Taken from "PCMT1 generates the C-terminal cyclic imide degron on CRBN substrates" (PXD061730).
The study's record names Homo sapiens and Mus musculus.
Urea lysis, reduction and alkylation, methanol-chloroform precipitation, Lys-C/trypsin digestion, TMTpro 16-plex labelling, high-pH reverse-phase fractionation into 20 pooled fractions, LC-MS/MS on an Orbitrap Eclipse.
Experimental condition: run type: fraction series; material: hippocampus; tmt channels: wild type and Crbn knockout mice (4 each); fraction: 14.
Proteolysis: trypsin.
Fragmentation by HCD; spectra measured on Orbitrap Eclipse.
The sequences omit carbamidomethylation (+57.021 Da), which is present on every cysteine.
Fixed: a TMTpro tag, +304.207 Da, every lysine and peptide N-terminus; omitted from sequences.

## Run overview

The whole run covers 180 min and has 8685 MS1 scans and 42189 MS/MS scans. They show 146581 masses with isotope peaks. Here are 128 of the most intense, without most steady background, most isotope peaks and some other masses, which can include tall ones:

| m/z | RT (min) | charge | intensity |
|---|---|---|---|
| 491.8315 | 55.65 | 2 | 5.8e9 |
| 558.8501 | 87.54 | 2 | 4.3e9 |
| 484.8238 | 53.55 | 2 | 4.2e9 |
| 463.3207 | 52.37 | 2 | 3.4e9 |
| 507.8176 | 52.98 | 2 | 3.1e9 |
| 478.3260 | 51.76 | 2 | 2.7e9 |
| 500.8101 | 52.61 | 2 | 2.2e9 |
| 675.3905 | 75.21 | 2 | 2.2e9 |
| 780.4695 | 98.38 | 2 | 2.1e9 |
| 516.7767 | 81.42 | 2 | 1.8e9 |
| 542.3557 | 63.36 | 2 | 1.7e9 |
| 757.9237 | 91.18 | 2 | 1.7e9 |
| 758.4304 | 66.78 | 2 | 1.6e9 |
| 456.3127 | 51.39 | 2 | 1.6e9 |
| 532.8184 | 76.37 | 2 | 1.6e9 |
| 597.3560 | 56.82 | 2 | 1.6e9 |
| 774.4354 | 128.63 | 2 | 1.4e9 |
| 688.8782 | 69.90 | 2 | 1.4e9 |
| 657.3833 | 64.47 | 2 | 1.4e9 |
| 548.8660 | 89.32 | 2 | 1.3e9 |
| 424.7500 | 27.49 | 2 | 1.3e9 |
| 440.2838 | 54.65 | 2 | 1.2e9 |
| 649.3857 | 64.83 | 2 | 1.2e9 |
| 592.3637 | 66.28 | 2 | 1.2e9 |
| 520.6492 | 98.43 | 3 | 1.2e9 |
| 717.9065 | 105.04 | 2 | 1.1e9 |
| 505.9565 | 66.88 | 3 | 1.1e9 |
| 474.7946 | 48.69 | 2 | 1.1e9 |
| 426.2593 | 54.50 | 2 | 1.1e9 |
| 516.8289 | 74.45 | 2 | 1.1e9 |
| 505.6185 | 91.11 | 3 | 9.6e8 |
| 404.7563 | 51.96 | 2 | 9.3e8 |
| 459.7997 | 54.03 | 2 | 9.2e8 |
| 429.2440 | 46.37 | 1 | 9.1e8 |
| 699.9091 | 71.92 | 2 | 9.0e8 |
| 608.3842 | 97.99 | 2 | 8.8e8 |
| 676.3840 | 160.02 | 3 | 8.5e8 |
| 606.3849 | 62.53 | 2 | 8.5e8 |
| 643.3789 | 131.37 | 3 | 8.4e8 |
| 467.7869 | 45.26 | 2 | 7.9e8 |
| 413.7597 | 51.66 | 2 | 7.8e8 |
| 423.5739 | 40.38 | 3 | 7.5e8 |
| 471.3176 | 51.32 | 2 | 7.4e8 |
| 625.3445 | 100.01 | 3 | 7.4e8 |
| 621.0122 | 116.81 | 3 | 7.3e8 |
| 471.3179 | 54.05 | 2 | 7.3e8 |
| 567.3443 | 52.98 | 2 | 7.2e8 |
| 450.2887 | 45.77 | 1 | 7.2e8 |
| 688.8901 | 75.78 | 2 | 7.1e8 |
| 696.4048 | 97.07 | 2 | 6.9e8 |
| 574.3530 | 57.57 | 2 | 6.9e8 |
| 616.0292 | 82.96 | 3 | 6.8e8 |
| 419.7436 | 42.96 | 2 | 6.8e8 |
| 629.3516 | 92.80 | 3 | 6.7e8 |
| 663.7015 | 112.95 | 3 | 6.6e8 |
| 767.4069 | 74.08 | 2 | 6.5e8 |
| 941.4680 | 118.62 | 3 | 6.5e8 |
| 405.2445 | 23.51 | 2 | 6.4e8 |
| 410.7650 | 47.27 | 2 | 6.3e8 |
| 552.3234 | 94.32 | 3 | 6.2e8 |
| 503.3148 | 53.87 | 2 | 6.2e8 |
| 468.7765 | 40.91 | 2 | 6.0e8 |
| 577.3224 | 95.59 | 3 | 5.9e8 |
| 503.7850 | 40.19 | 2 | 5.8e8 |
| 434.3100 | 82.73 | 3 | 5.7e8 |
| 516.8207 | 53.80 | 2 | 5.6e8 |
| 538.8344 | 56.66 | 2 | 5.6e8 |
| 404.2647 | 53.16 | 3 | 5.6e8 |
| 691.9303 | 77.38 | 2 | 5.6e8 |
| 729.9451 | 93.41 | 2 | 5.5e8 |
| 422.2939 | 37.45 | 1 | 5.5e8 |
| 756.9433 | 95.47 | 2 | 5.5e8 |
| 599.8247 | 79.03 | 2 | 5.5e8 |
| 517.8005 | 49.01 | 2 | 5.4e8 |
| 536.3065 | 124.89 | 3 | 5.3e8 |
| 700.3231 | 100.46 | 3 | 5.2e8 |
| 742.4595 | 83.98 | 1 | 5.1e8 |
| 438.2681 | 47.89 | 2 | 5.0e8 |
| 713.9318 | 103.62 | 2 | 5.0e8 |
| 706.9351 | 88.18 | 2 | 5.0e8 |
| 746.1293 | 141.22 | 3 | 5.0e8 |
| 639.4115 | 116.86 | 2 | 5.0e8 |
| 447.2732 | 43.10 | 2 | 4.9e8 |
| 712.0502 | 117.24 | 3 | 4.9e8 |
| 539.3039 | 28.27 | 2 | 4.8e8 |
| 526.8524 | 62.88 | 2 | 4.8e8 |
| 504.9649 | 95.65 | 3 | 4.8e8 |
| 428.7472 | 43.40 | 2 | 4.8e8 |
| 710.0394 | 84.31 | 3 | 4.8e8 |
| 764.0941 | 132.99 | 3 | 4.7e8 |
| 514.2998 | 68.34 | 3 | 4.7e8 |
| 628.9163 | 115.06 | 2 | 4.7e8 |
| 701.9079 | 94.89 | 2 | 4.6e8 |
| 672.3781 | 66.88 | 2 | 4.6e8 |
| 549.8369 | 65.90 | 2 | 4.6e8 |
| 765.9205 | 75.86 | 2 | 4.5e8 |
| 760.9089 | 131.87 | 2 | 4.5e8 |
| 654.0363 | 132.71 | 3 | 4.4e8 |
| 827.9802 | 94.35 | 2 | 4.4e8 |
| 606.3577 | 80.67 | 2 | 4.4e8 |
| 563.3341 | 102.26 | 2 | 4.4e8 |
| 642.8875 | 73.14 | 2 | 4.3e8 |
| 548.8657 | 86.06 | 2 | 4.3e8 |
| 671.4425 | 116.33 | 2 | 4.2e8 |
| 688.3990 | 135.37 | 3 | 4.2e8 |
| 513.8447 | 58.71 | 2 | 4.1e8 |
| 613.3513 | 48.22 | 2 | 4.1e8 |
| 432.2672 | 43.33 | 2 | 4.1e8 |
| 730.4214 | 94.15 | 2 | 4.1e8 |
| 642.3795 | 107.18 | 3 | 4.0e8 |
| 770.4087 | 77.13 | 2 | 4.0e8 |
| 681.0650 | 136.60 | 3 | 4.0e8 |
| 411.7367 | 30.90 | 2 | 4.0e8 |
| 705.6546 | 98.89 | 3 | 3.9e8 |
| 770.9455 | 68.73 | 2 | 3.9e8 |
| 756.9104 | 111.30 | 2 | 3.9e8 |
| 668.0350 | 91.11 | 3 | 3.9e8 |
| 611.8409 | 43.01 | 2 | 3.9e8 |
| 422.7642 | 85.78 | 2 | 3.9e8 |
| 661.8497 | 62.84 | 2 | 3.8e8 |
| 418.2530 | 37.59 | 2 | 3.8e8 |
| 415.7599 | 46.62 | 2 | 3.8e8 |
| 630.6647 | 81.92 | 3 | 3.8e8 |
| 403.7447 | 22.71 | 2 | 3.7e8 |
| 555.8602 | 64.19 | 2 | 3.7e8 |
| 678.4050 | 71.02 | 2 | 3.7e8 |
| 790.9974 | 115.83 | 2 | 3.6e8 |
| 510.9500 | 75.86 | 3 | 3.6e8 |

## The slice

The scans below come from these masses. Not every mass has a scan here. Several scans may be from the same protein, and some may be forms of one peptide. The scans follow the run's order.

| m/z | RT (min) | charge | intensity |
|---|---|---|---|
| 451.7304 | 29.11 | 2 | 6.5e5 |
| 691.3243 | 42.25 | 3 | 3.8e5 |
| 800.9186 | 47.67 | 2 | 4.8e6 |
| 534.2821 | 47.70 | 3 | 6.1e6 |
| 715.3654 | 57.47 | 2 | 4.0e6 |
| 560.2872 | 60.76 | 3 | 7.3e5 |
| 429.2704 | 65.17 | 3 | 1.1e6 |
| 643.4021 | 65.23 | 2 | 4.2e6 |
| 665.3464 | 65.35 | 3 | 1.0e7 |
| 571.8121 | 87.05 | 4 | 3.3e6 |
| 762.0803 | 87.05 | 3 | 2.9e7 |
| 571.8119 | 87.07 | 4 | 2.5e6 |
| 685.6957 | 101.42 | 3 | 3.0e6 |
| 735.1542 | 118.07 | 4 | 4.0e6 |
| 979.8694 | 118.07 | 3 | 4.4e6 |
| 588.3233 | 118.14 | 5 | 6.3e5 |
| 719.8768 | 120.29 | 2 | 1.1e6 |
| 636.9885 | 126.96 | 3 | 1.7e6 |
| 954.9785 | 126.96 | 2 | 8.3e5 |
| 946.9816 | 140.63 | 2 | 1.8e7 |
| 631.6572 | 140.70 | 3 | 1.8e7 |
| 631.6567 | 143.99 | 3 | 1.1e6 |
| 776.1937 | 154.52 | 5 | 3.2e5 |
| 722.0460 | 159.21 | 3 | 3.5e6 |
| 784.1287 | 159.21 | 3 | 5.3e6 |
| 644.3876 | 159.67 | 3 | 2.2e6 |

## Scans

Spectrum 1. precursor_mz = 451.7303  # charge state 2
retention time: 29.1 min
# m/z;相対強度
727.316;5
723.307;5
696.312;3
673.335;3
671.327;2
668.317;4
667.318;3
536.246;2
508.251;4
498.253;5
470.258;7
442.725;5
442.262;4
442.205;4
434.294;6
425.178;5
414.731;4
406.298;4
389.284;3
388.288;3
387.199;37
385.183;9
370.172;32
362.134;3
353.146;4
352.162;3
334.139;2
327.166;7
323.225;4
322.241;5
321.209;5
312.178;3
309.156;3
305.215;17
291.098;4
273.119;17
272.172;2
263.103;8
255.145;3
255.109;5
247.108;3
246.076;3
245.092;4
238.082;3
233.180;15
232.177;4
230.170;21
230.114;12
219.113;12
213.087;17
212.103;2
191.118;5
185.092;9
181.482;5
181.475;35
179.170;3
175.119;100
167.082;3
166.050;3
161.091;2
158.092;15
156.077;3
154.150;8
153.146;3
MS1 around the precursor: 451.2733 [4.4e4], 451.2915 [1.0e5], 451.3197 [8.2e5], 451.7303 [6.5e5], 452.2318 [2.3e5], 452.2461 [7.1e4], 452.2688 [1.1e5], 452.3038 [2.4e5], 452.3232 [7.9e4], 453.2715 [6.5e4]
Top candidate: unknown

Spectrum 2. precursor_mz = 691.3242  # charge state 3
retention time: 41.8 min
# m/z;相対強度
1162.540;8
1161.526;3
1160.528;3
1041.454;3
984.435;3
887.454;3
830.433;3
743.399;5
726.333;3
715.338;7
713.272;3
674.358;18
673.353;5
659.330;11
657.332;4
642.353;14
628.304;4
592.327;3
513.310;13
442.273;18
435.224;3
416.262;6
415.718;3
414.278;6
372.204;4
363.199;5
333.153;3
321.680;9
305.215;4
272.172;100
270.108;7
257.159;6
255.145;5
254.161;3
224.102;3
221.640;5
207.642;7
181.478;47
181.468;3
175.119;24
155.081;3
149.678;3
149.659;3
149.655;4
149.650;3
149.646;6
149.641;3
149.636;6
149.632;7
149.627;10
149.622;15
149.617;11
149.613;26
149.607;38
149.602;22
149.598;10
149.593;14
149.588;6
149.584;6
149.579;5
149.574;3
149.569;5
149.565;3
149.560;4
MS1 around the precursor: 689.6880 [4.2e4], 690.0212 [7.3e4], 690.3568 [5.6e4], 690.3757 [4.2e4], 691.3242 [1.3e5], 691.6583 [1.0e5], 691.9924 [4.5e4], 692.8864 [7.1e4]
Top candidate: HAETSGGSGPGDSGPSDPR - secure, 99%
From: Zinc finger CCCH domain-containing protein 4 (Zc3h4, Q6ZPZ3)
Assigned peaks: 272.172 -> y2+, 175.119 -> y1+, 442.273 -> b1+, 642.353 -> b3+, 513.310 -> b2+, 321.680 -> b3++, 715.338 -> y7+, 270.108 -> internal-PGD, 257.159 -> b2++, 414.278 -> a1+, 221.640 -> b1++, 743.399 -> b4+, 363.199 -> b4-H2O++, 255.145 -> y2-NH3+, 372.204 -> b4++, 305.215 -> intact tag, 628.304 -> y6+, 254.161 -> y2-H2O+, 830.433 -> b5+, 1041.454 -> y11+, 155.081 -> internal-GP, 984.435 -> y10+, 887.454 -> b6+, 435.224 -> b6-H2O++, 415.718 -> b5++

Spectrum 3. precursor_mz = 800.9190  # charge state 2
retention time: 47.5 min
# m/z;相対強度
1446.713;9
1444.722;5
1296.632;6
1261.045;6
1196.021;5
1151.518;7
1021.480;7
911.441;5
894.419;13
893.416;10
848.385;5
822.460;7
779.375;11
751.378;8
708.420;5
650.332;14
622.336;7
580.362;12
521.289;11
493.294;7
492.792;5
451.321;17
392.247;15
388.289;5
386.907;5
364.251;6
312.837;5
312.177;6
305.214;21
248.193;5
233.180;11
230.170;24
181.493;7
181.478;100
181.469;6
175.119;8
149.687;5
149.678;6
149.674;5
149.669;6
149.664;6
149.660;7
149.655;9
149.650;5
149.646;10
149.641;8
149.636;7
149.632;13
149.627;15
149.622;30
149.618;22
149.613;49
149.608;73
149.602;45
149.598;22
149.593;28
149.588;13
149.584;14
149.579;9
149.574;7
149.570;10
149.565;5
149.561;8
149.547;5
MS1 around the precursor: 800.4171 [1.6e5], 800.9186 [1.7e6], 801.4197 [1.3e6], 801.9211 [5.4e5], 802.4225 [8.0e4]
Top candidate: SEEENQEK - secure, 99%
From: BR serine/threonine kinase 2 (Brsk2, G3UWV4) (or a close relative)
Assigned peaks: 305.214 -> intact tag, 451.321 -> y1+, 392.247 -> b1+, 650.332 -> b3+, 580.362 -> y2+, 521.289 -> b2+, 779.375 -> b4+, 893.416 -> b5+, 751.378 -> a4+, 822.460 -> y4+, 1021.480 -> b6+, 493.294 -> a2+, 622.336 -> a3+, 364.251 -> a1+, 708.420 -> y3+

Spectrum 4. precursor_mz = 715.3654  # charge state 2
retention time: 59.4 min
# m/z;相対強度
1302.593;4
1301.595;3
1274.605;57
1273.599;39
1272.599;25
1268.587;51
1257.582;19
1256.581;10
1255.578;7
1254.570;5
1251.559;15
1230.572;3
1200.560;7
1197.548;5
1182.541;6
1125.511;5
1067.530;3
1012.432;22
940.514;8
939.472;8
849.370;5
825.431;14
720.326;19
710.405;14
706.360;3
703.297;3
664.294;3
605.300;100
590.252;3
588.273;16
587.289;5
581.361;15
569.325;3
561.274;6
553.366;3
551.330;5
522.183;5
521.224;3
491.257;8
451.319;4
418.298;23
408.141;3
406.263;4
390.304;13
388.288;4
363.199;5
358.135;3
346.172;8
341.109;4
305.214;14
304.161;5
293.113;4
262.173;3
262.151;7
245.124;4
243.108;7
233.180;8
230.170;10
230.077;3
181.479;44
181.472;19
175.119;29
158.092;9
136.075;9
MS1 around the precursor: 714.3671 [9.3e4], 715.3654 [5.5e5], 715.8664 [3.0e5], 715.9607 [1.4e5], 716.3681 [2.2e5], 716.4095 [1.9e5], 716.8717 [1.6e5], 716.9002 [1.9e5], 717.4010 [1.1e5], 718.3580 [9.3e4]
Top candidate: LYEDNQTSR - secure, 99%
From: Guanine nucleotide-binding protein G(z) subunit alpha (Gnaz, O70443)
Assigned peaks: 605.300 -> y5+, 175.119 -> y1+, 418.298 -> b1+, 1012.432 -> y8+, 720.326 -> y6+, 588.273 -> y5-NH3+, 581.361 -> b2+, 825.431 -> b4+, 710.405 -> b3+, 305.214 -> intact tag, 390.304 -> a1+, 136.075 -> Y immonium, 158.092 -> y1-NH3+, 939.472 -> b5+, 346.172 -> y3-NH3+, 491.257 -> y4+, 243.108 -> internal-NQ, 262.151 -> y2+, 849.370 -> y7+, 587.289 -> y5-H2O+, 522.183 -> internal-YEDN, 363.199 -> y3+, 293.113 -> internal-YE, 245.124 -> y2-NH3+, 706.360 -> precursor-H2O++, 358.135 -> internal-DNQ, 1067.530 -> b6+, 703.297 -> y6-NH3+, 230.077 -> internal-DN, 408.141 -> internal-YED, 553.366 -> a2+

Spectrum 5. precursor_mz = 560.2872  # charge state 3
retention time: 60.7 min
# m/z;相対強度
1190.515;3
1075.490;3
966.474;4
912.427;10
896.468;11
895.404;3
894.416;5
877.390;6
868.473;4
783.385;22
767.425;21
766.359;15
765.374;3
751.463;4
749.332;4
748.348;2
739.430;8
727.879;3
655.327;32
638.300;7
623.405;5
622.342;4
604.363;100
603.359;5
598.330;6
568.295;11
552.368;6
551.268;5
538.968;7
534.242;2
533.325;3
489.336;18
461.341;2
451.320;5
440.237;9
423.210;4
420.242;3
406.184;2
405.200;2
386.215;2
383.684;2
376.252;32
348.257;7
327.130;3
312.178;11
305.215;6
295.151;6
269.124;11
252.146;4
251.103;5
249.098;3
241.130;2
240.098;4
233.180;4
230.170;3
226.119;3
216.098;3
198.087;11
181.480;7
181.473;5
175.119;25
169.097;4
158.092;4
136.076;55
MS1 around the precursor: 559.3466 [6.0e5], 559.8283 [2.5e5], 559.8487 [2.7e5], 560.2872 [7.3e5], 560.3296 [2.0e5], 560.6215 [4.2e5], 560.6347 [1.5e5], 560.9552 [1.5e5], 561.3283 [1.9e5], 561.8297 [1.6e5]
Top candidate: ALDYEQSQQHR - secure, 99%
From: FAT atypical cadherin 1 (Fat1, A0A1L1SQU7)
Assigned peaks: 604.363 -> b3+, 136.076 -> Y immonium, 376.252 -> b1+, 655.327 -> y5+, 175.119 -> y1+, 783.385 -> y6+, 767.425 -> b4+, 489.336 -> b2+, 766.359 -> y6-NH3+, 312.178 -> y2+, 198.087 -> internal-QS-H2O, 568.295 -> y4+, 896.468 -> b5+, 912.427 -> y7+, 440.237 -> y3+, 739.430 -> a4+, 638.300 -> y5-NH3+, 348.257 -> a1+, 305.215 -> intact tag, 295.151 -> y2-NH3+, 894.416 -> y7-H2O+, 551.268 -> y4-NH3+, 423.210 -> y3-NH3+, 158.092 -> y1-NH3+, 868.473 -> a5+, 895.404 -> y7-NH3+, 1075.490 -> y8+, 765.374 -> y6-H2O+, 1190.515 -> y9+, 216.098 -> internal-QS, 461.341 -> a2+, 383.684 -> y6-NH3++

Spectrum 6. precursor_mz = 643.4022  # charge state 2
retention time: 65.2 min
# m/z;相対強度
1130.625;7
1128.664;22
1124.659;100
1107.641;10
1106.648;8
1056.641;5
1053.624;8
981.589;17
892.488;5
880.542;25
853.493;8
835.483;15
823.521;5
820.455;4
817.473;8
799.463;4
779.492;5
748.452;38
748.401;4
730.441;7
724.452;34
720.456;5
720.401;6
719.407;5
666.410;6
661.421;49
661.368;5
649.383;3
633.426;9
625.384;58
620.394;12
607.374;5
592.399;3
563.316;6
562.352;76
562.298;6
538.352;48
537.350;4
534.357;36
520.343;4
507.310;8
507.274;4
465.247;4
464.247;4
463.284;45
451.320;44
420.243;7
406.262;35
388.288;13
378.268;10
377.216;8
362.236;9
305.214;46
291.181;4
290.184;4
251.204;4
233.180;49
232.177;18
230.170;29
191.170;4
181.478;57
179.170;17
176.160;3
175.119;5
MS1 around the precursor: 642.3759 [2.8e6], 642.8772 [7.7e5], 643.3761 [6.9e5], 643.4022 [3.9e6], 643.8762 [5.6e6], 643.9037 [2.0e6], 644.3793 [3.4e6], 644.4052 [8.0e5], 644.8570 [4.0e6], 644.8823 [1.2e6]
Top candidate: TGVVSSK - secure, 99%
From: FAT atypical cadherin 1 (Fat1, A0A1L1SQU7)
Assigned peaks: 562.352 -> b3+, 625.384 -> y3+, 661.421 -> b4+, 538.352 -> y2+, 305.214 -> intact tag, 463.284 -> b2+, 451.320 -> y1+, 748.452 -> b5+, 534.357 -> a3+, 406.262 -> b1+, 724.452 -> y4+, 880.542 -> y6+, 835.483 -> b6+, 378.268 -> a1+, 633.426 -> a4+, 817.473 -> b6-H2O+, 730.441 -> b5-H2O+, 720.456 -> a5+, 823.521 -> y5+, 607.374 -> y3-H2O+, 520.343 -> y2-H2O+

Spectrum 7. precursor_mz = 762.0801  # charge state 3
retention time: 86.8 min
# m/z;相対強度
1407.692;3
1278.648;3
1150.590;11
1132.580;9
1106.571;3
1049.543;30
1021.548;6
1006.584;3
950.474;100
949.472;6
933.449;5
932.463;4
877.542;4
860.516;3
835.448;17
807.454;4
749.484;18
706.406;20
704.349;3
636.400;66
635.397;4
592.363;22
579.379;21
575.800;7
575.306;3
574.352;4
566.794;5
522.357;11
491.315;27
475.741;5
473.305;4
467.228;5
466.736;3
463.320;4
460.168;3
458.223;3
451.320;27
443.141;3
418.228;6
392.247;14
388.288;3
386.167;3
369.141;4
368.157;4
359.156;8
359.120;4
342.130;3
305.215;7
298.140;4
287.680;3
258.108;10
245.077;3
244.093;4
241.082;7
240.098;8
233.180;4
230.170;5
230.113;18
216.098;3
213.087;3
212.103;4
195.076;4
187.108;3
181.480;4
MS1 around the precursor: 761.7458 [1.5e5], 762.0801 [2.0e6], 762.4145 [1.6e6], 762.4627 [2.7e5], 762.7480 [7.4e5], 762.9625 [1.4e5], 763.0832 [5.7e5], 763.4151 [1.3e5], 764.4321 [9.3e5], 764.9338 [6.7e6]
Top candidate: SVTNEDVTQEQLGGAK - secure, 99%
From: Propionyl-CoA carboxylase beta chain, mitochondrial (Pccb, Q99MN9)
Assigned peaks: 950.474 -> b6+, 636.400 -> y4+, 1049.543 -> b7+, 451.320 -> y1+, 491.315 -> b2+, 592.363 -> b3+, 579.379 -> y3+, 706.406 -> b4+, 749.484 -> y5+, 230.113 -> internal-TQ, 835.448 -> b5+, 392.247 -> b1+, 522.357 -> y2+, 1150.590 -> b8+, 258.108 -> internal-QE, 1132.580 -> b8-H2O+, 359.156 -> internal-TQE, 240.098 -> internal-QE-H2O, 305.215 -> intact tag, 1021.548 -> a7+, 933.449 -> b6-NH3+, 574.352 -> b3-H2O+, 932.463 -> b6-H2O+, 359.120 -> internal-NED, 368.157 -> internal-QEQ-H2O, 877.542 -> y6+, 212.103 -> internal-TQ-H2O, 463.320 -> a2+, 807.454 -> a5+, 244.093 -> internal-NE, 473.305 -> b2-H2O+, 860.516 -> y6-NH3+, 1006.584 -> y7+, 386.167 -> internal-QEQ, 460.168 -> internal-TNED, 245.077 -> internal-ED, 1278.648 -> b9+, 458.223 -> internal-VTQE, 1407.692 -> b10+, 216.098 -> internal-TN

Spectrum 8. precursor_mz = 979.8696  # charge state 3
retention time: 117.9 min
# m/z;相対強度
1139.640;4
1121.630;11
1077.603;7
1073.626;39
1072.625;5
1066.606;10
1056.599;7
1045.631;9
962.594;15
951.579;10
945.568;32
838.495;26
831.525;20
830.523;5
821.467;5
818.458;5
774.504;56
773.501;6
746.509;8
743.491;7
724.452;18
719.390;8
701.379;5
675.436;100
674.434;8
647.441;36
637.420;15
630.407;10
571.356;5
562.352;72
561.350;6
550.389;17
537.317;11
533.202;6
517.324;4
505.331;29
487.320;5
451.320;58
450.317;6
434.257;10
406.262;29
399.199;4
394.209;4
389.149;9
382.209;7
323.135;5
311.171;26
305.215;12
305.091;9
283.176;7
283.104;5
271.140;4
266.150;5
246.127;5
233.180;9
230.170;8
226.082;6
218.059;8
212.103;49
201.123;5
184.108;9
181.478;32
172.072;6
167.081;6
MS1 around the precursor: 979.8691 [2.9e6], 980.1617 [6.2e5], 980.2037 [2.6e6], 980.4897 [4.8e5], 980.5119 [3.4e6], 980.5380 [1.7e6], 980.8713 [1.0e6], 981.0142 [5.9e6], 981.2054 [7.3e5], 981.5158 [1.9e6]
Top candidate: TVGIVGNQPNVASGCLDINSSVK - secure, 99%
From: Propionyl-CoA carboxylase beta chain, mitochondrial (Pccb, Q99MN9)
Assigned peaks: 675.436 -> b4+, 562.352 -> b3+, 451.320 -> y1+, 774.504 -> b5+, 212.103 -> internal-PN, 1073.626 -> b8+, 647.441 -> a4+, 945.568 -> b7+, 505.331 -> b2+, 406.262 -> b1+, 311.171 -> internal-PNV, 838.495 -> y5+, 831.525 -> b6+, 724.452 -> y4+, 550.389 -> y2+, 637.420 -> y3+, 305.215 -> intact tag, 1066.606 -> y7+, 951.579 -> y6+, 389.149 -> internal-CLD, 305.091 -> internal-SGC, 184.108 -> internal-PN-CO, 1045.631 -> a8+, 746.509 -> a5+, 218.059 -> internal-GC, 1056.599 -> b8-NH3+, 382.209 -> internal-PNVA, 172.072 -> internal-GN, 487.320 -> b2-H2O+, 821.467 -> y5-NH3+, 271.140 -> internal-VGN, 399.199 -> internal-VGNQ

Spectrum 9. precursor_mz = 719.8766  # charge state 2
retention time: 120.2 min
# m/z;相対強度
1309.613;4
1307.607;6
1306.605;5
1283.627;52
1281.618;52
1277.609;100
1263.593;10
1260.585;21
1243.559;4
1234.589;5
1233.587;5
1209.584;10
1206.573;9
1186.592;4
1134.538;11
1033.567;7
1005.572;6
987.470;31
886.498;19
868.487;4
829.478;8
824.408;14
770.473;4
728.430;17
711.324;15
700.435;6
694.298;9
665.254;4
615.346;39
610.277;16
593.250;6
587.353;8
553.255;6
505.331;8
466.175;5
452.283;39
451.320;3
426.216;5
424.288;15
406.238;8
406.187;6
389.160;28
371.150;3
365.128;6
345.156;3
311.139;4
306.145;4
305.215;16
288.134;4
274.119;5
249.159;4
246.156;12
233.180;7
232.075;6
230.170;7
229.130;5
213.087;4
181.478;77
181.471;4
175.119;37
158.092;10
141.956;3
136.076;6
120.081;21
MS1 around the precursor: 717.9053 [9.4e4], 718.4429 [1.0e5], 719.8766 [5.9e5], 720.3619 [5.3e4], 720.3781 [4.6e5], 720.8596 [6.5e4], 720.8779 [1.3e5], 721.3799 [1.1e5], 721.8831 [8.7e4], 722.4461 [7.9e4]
Top candidate: FYITGFCAR - secure, 99%
From: Zinc finger CCCH domain-containing protein 4 (Zc3h4, Q6ZPZ3)
Assigned peaks: 452.283 -> b1+, 615.346 -> b2+, 175.119 -> y1+, 987.470 -> y8+, 389.160 -> y3-NH3+, 120.081 -> F immonium, 886.498 -> b5+, 728.430 -> b3+, 305.215 -> intact tag, 610.277 -> y5+, 424.288 -> a1+, 711.324 -> y6+, 824.408 -> y7+, 246.156 -> y2+, 158.092 -> y1-NH3+, 694.298 -> y6-NH3+, 829.478 -> b4+, 587.353 -> a2+, 1033.567 -> b6+, 232.075 -> internal-CA, 1005.572 -> a6+, 136.076 -> Y immonium, 700.435 -> a3+, 406.187 -> y3+, 593.250 -> y5-NH3+, 365.128 -> internal-GFC, 553.255 -> y4+, 229.130 -> y2-NH3+, 466.175 -> internal-TGFC, 868.487 -> b5-H2O+, 306.145 -> internal-TGF, 288.134 -> internal-TGF-H2O

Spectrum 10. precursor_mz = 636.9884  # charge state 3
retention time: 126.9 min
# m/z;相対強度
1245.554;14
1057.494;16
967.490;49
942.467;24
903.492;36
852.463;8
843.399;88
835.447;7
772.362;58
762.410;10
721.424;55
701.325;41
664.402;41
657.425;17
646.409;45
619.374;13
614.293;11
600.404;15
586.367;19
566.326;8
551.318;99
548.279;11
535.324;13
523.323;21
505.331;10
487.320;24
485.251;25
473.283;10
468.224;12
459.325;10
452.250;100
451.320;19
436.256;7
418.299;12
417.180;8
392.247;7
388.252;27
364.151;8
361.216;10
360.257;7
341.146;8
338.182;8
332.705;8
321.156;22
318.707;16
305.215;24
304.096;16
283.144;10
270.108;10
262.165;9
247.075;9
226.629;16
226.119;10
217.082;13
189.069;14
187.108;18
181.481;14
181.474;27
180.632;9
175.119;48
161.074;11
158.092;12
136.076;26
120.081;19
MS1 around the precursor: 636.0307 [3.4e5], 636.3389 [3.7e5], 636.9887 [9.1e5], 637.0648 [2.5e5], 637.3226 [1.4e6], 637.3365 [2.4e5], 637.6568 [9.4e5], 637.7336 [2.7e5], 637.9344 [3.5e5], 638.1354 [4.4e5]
Top candidate: M(+15.99)VIGMDVAASEFYR - secure, 99%
From: Gamma-enolase (Eno2, P17183)
Assigned peaks: 452.250 -> b1+, 551.318 -> b2+, 843.399 -> y7+, 772.362 -> y6+, 721.424 -> b4+, 967.490 -> b6+, 175.119 -> y1+, 701.325 -> y5+, 664.402 -> b3+, 903.492 -> b6-CH4SO+, 136.076 -> Y immonium, 485.251 -> y3+, 487.320 -> b2-CH4SO+, 305.215 -> intact tag, 942.467 -> y8+, 321.156 -> y2-NH3+, 523.323 -> a2+, 120.081 -> F immonium, 657.425 -> b4-CH4SO+, 1057.494 -> y9+, 304.096 -> internal-GMD, 600.404 -> b3-CH4SO+, 189.069 -> internal-GM, 1245.554 -> y11+, 217.082 -> internal-SE, 468.224 -> y3-NH3+, 158.092 -> y1-NH3+, 161.074 -> internal-GM-CO, 614.293 -> y4+, 247.075 -> internal-MD, 364.151 -> internal-SEF, 338.182 -> y2+, 852.463 -> b5+, 417.180 -> internal-IGMD

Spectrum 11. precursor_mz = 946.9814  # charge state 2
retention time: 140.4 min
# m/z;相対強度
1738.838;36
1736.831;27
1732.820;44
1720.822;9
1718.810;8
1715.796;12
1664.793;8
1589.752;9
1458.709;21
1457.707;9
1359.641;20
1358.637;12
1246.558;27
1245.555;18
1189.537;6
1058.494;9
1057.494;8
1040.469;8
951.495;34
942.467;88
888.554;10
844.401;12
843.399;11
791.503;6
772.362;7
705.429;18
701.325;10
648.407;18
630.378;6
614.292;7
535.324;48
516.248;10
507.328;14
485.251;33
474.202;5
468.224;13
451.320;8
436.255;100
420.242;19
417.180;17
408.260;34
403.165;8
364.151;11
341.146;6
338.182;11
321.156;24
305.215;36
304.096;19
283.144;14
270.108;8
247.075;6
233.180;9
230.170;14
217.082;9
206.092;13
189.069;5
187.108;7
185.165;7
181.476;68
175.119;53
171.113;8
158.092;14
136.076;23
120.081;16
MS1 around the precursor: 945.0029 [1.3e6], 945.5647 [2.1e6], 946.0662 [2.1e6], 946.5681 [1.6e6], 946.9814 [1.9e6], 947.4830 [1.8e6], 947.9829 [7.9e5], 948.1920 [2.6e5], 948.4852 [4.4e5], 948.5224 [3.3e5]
Relative to scan 10, the neutral mass is about 16.00 Da lighter. Shared peaks include that scan's y3+, y4+, y5+, y6+, y7+, y8+, y9+ and y11+. Shifted by that mass: scan 10's b1+ to 436.255, b2+ to 535.324, b3+ to 648.407, b4+ to 705.429, b6+ to 951.495.
Top candidate: MVIGMDVAASEFYR - secure, 99%
From: Gamma-enolase (Eno2, P17183)
Assigned peaks: 436.255 -> b1+, 942.467 -> y8+, 175.119 -> y1+, 535.324 -> b2+, 305.215 -> intact tag, 408.260 -> a1+, 951.495 -> b6+, 485.251 -> y3+, 1246.558 -> y11+ isotope, 321.156 -> y2-NH3+, 136.076 -> Y immonium, 304.096 -> internal-GMD, 705.429 -> b4+, 1245.555 -> y11+, 648.407 -> b3+, 417.180 -> internal-IGMD, 120.081 -> F immonium, 507.328 -> a2+, 158.092 -> y1-NH3+, 468.224 -> y3-NH3+, 844.401 -> y7+ isotope, 1358.637 -> y12+, 338.182 -> y2+, 843.399 -> y7+, 364.151 -> internal-SEF, 701.325 -> y5+, 217.082 -> internal-SE, 1058.494 -> y9+ isotope, 1457.707 -> y13+, 171.113 -> internal-IG, 1040.469 -> y9-NH3+, 1057.494 -> y9+, 403.165 -> internal-GMDV, 772.362 -> y6+, 614.292 -> y4+, 247.075 -> internal-MD, 189.069 -> internal-GM

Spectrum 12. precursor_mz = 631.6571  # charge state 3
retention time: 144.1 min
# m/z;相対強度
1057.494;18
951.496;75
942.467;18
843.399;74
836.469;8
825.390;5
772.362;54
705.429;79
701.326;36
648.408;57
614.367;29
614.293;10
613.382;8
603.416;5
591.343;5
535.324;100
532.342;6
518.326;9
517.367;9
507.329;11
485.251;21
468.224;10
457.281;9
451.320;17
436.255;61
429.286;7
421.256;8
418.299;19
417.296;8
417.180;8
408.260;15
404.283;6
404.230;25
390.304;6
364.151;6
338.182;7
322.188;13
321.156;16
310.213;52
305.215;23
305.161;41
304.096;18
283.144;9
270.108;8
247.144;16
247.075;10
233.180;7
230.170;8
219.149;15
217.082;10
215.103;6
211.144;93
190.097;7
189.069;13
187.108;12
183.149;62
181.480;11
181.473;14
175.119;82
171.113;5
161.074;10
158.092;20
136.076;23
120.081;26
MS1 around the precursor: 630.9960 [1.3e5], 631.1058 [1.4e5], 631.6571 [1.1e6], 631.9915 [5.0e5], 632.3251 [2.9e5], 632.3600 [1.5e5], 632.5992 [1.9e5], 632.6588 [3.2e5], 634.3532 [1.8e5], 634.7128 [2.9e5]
The same neutral mass as scan 11, in a different charge state, but 4 min later. The peaks in common include scan 11's y2+, y3+, y4+, y5+, y6+, y7+, y8+ and y9+.
Top candidate: MVIGMDVAASEFYR - secure, 99%
From: Gamma-enolase (Eno2, P17183)
Assigned peaks: 535.324 -> b2+, 175.119 -> y1+, 705.429 -> b4+, 951.496 -> b6+, 843.399 -> y7+, 436.255 -> b1+, 648.408 -> b3+, 772.362 -> y6+, 701.326 -> y5+, 120.081 -> F immonium, 305.215 -> intact tag, 136.076 -> Y immonium, 485.251 -> y3+, 158.092 -> y1-NH3+, 942.467 -> y8+, 1057.494 -> y9+, 304.096 -> internal-GMD, 321.156 -> y2-NH3+, 408.260 -> a1+, 189.069 -> internal-GM, 187.108 -> internal-DV-CO, 507.329 -> a2+, 468.224 -> y3-NH3+, 614.293 -> y4+, 247.075 -> internal-MD, 161.074 -> internal-GM-CO, 217.082 -> internal-SE, 836.469 -> b5+, 417.180 -> internal-IGMD, 338.182 -> y2+, 215.103 -> internal-DV, 364.151 -> internal-SEF, 171.113 -> internal-IG, 825.390 -> y7-H2O+

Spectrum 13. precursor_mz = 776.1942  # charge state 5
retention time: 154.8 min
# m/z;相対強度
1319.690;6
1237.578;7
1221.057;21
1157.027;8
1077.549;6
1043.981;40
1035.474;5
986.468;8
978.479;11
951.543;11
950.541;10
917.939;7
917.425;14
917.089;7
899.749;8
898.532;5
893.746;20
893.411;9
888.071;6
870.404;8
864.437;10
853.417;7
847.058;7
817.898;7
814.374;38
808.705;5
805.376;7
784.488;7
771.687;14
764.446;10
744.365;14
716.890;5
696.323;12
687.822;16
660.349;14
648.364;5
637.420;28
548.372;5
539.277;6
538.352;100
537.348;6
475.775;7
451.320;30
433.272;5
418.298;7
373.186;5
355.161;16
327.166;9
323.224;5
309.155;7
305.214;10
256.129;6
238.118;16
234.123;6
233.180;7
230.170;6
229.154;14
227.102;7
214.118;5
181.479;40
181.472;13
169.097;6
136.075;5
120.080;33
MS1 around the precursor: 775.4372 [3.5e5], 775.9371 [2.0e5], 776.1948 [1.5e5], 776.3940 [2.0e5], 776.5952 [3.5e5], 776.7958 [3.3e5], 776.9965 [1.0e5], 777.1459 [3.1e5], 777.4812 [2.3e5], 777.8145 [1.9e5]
Top candidate: QGSATDNVCHLFAEHDPEQPASAIVNFVSK - secure, 99%
From: Tensin-3 (Tns3, Q5SSZ5)
Assigned peaks: 538.352 -> y2+, 1043.981 -> b16++, 814.374 -> b19+++, 120.080 -> F immonium, 451.320 -> y1+, 637.420 -> y3+, 1221.057 -> b19++, 355.161 -> internal-PEQ, 238.118 -> internal-PAS-H2O, 687.822 -> b10++, 744.365 -> b11++, 771.687 -> b18+++, 696.323 -> b16+++, 978.479 -> b7+, 305.214 -> intact tag, 864.437 -> b6+, 327.166 -> internal-PASA, 986.468 -> b15++, 1157.027 -> b18++, 870.404 -> b21+++, 917.939 -> b14++, 853.417 -> b13++, 784.488 -> y4+, 227.102 -> internal-PE, 1237.578 -> b9+, 817.898 -> b12++, 1077.549 -> b8+, 256.129 -> internal-PAS, 169.097 -> internal-PA, 433.272 -> b1+, 1035.474 -> b16-NH3++, 648.364 -> b4+, 898.532 -> y5+, 214.118 -> internal-NV

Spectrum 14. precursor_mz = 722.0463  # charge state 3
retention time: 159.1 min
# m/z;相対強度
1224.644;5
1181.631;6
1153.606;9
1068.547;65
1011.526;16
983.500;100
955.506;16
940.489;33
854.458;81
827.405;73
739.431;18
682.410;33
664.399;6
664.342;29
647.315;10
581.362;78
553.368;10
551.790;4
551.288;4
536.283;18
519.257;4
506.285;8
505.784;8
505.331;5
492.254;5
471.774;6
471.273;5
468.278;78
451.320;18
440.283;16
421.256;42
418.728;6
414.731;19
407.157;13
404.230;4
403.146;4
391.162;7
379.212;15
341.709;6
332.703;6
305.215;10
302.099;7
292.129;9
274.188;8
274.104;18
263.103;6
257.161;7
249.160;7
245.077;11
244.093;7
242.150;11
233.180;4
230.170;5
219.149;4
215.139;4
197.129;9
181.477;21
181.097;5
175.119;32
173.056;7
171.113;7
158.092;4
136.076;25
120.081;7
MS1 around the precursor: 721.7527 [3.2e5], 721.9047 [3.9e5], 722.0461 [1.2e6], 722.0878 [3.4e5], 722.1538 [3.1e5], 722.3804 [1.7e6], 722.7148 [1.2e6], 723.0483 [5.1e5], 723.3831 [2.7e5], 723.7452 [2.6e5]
Top candidate: YITGDQ(+0.98)LGALYQDFVR - secure, 99%
From: Gamma-enolase (Eno2, P17183)
Assigned peaks: 983.500 -> b6+, 854.458 -> b5+, 581.362 -> b2+, 468.278 -> b1+, 827.405 -> y6+, 1068.547 -> y9+, 421.256 -> y3+, 682.410 -> b3+, 940.489 -> y7+, 175.119 -> y1+, 664.342 -> y5+, 136.076 -> Y immonium, 274.104 -> internal-TGD, 536.283 -> y4+, 739.431 -> b4+, 440.283 -> a1+, 955.506 -> a6+, 1011.526 -> y8+, 407.157 -> internal-YQD, 242.150 -> internal-LGA, 245.077 -> internal-DQ(+0.98), 305.215 -> intact tag, 647.315 -> y5-NH3+, 553.368 -> a2+, 197.129 -> internal-IT-H2O, 292.129 -> internal-YQ, 1153.606 -> b8+, 274.188 -> y2+, 244.093 -> internal-QD, 257.161 -> y2-NH3+, 171.113 -> internal-LG, 391.162 -> internal-QDF, 302.099 -> internal-GDQ(+0.98), 120.081 -> F immonium, 173.056 -> internal-GD, 1181.631 -> y10+, 263.103 -> internal-DF, 664.399 -> b3-H2O+, 1224.644 -> b9+, 519.257 -> y4-NH3+, 403.146 -> internal-TGDQ(+0.98), 404.230 -> y3-NH3+, 158.092 -> y1-NH3+, 215.139 -> internal-IT

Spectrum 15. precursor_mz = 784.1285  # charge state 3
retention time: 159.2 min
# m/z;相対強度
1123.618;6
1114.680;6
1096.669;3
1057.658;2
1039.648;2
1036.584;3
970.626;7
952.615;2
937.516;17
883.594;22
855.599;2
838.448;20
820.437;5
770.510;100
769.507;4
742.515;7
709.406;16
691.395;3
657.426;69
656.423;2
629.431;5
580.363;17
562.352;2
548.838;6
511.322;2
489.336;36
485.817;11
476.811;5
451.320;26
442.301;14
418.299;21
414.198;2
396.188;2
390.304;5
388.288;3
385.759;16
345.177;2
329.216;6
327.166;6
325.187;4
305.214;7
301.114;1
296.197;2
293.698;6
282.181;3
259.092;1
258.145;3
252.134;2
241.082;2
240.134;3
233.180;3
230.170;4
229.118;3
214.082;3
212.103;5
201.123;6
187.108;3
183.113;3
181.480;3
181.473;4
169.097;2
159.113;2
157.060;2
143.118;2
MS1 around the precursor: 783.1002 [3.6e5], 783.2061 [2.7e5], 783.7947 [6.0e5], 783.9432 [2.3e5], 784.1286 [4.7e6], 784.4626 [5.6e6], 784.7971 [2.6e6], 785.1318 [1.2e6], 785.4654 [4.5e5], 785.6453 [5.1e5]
Top candidate: IAPALISSGISVVEQ(+0.98)EK - uncertain, 50%; or IAPALISSGLSVVEQ(+0.98)EK - uncertain, 50%
I/L variants: identical fragment masses.
From: Gamma-enolase (Eno2, P17183)
Assigned peaks, assuming the first: 770.510 -> b5+, 657.426 -> b4+, 489.336 -> b2+, 451.320 -> y1+, 883.594 -> b6+, 418.299 -> b1+, 838.448 -> y4+, 580.363 -> y2+, 937.516 -> y5+, 709.406 -> y3+, 742.515 -> a5+, 305.214 -> intact tag, 970.626 -> b7+, 1114.680 -> b9+, 1123.618 -> y7+, 201.123 -> internal-IS, 390.304 -> a1+, 820.437 -> y4-H2O+, 629.431 -> a4+, 691.395 -> y3-H2O+, 1036.584 -> y6+, 240.134 -> internal-APA, 229.118 -> internal-VE, 258.145 -> internal-SGI, 187.108 -> internal-SV, 1096.669 -> b9-H2O+, 282.181 -> internal-PAL, 183.113 -> internal-IS-H2O, 562.352 -> y2-H2O+, 159.113 -> internal-SV-CO, 345.177 -> internal-ISSG, 855.599 -> a6+, 241.082 -> internal-EQ(+0.98)-H2O, 952.615 -> b7-H2O+, 1039.648 -> b8-H2O+, 1057.658 -> b8+, 169.097 -> internal-AP, 259.092 -> internal-EQ(+0.98)

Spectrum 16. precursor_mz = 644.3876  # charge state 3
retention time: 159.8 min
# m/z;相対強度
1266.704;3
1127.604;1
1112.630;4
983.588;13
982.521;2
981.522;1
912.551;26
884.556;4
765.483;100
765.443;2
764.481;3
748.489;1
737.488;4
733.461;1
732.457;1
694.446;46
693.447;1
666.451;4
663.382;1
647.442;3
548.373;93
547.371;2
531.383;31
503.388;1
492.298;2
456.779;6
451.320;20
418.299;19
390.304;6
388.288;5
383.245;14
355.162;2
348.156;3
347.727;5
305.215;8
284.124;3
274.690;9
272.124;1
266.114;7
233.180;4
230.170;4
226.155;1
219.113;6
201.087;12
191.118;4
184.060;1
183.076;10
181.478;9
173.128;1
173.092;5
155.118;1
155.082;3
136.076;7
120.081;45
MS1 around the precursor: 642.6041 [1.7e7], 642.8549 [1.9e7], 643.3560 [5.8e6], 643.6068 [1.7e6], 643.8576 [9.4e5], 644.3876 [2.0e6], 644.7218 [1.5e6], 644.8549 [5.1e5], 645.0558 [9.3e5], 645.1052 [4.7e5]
Top candidate: LLYAFAEATVPK - secure, 99%
From: Propionyl-CoA carboxylase beta chain, mitochondrial (Pccb, Q99MN9)
Assigned peaks: 765.483 -> b4+, 548.373 -> y2+, 694.446 -> b3+, 120.081 -> F immonium, 531.383 -> b2+, 912.551 -> b5+, 451.320 -> y1+, 418.299 -> b1+, 983.588 -> b6+, 201.087 -> internal-AE, 183.076 -> internal-AE-H2O, 274.690 -> y2++, 305.215 -> intact tag, 136.076 -> Y immonium, 219.113 -> internal-AF, 390.304 -> a1+, 173.092 -> internal-AT, 666.451 -> a3+, 884.556 -> a5+, 1112.630 -> b7+, 191.118 -> internal-AF-CO, 737.488 -> a4+, 155.082 -> internal-AT-H2O, 348.156 -> internal-FAE, 647.442 -> y3+, 1266.704 -> b9-H2O+, 503.388 -> a2+, 748.489 -> y4+, 272.124 -> internal-AEA

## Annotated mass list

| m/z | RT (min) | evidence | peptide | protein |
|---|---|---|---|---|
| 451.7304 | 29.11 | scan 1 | no label | - |
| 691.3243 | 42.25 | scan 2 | HAETSGGSGPGDSGPSDPR | Zc3h4 |
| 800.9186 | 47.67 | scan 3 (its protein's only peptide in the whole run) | SEEENQEK | Brsk2 (or a close relative) (rests on one peptide) |
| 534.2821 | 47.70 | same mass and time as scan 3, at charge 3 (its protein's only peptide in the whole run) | SEEENQEK | Brsk2 (or a close relative) (rests on one peptide) |
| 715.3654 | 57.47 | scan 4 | LYEDNQTSR | Gnaz |
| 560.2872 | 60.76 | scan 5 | ALDYEQSQQHR | Fat1 |
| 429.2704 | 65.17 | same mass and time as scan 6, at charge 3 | TGVVSSK | Fat1 |
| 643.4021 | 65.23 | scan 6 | TGVVSSK | Fat1 |
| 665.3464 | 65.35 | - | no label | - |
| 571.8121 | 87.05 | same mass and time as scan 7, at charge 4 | SVTNEDVTQEQLGGAK | Pccb |
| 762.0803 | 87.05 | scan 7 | SVTNEDVTQEQLGGAK | Pccb |
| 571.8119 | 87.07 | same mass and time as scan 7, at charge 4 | SVTNEDVTQEQLGGAK | Pccb |
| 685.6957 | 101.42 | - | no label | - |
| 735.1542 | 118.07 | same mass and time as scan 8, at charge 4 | TVGIVGNQPNVASGCLDINSSVK | Pccb |
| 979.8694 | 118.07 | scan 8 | TVGIVGNQPNVASGCLDINSSVK | Pccb |
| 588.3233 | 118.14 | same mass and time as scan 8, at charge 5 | TVGIVGNQPNVASGCLDINSSVK | Pccb |
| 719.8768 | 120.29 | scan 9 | FYITGFCAR | Zc3h4 |
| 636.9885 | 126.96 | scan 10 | M(+15.99)VIGMDVAASEFYR | Eno2 |
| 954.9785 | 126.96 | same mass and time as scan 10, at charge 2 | M(+15.99)VIGMDVAASEFYR | Eno2 |
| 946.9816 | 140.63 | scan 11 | MVIGMDVAASEFYR | Eno2 |
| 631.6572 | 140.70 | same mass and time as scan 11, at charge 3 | MVIGMDVAASEFYR | Eno2 |
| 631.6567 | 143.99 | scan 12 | MVIGMDVAASEFYR | Eno2 |
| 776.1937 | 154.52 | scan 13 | QGSATDNVCHLFAEHDPEQPASAIVNFVSK | Tns3 |
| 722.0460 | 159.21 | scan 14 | YITGDQ(+0.98)LGALYQDFVR | Eno2 |
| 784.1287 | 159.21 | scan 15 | IAPALISSGISVVEQ(+0.98)EK (I or L uncertain) | Eno2 |
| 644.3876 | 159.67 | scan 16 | LLYAFAEATVPK | Pccb |

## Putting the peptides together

- Scans 2 and 9: 2 peptides of Zinc finger CCCH domain-containing protein 4 (Zc3h4, Q6ZPZ3). These scans cover residues 426-434 and 882-900 of its 1304 residues.
- Scans 5 and 6: 2 peptides of FAT atypical cadherin 1 (Fat1, A0A1L1SQU7). These scans cover residues 1308-1314 and 2372-2382 of its 4645 residues.
- Scans 7, 8 and 16: 3 peptides of Propionyl-CoA carboxylase beta chain, mitochondrial (Pccb, Q99MN9). These scans cover residues 235-250, 353-375 and 417-428 of its 541 residues.
- Scans 10, 11, 12, 14 and 15: 3 peptides of Gamma-enolase (Eno2, P17183). These scans cover residues 73-89, 240-253 and 270-285 of its 434 residues.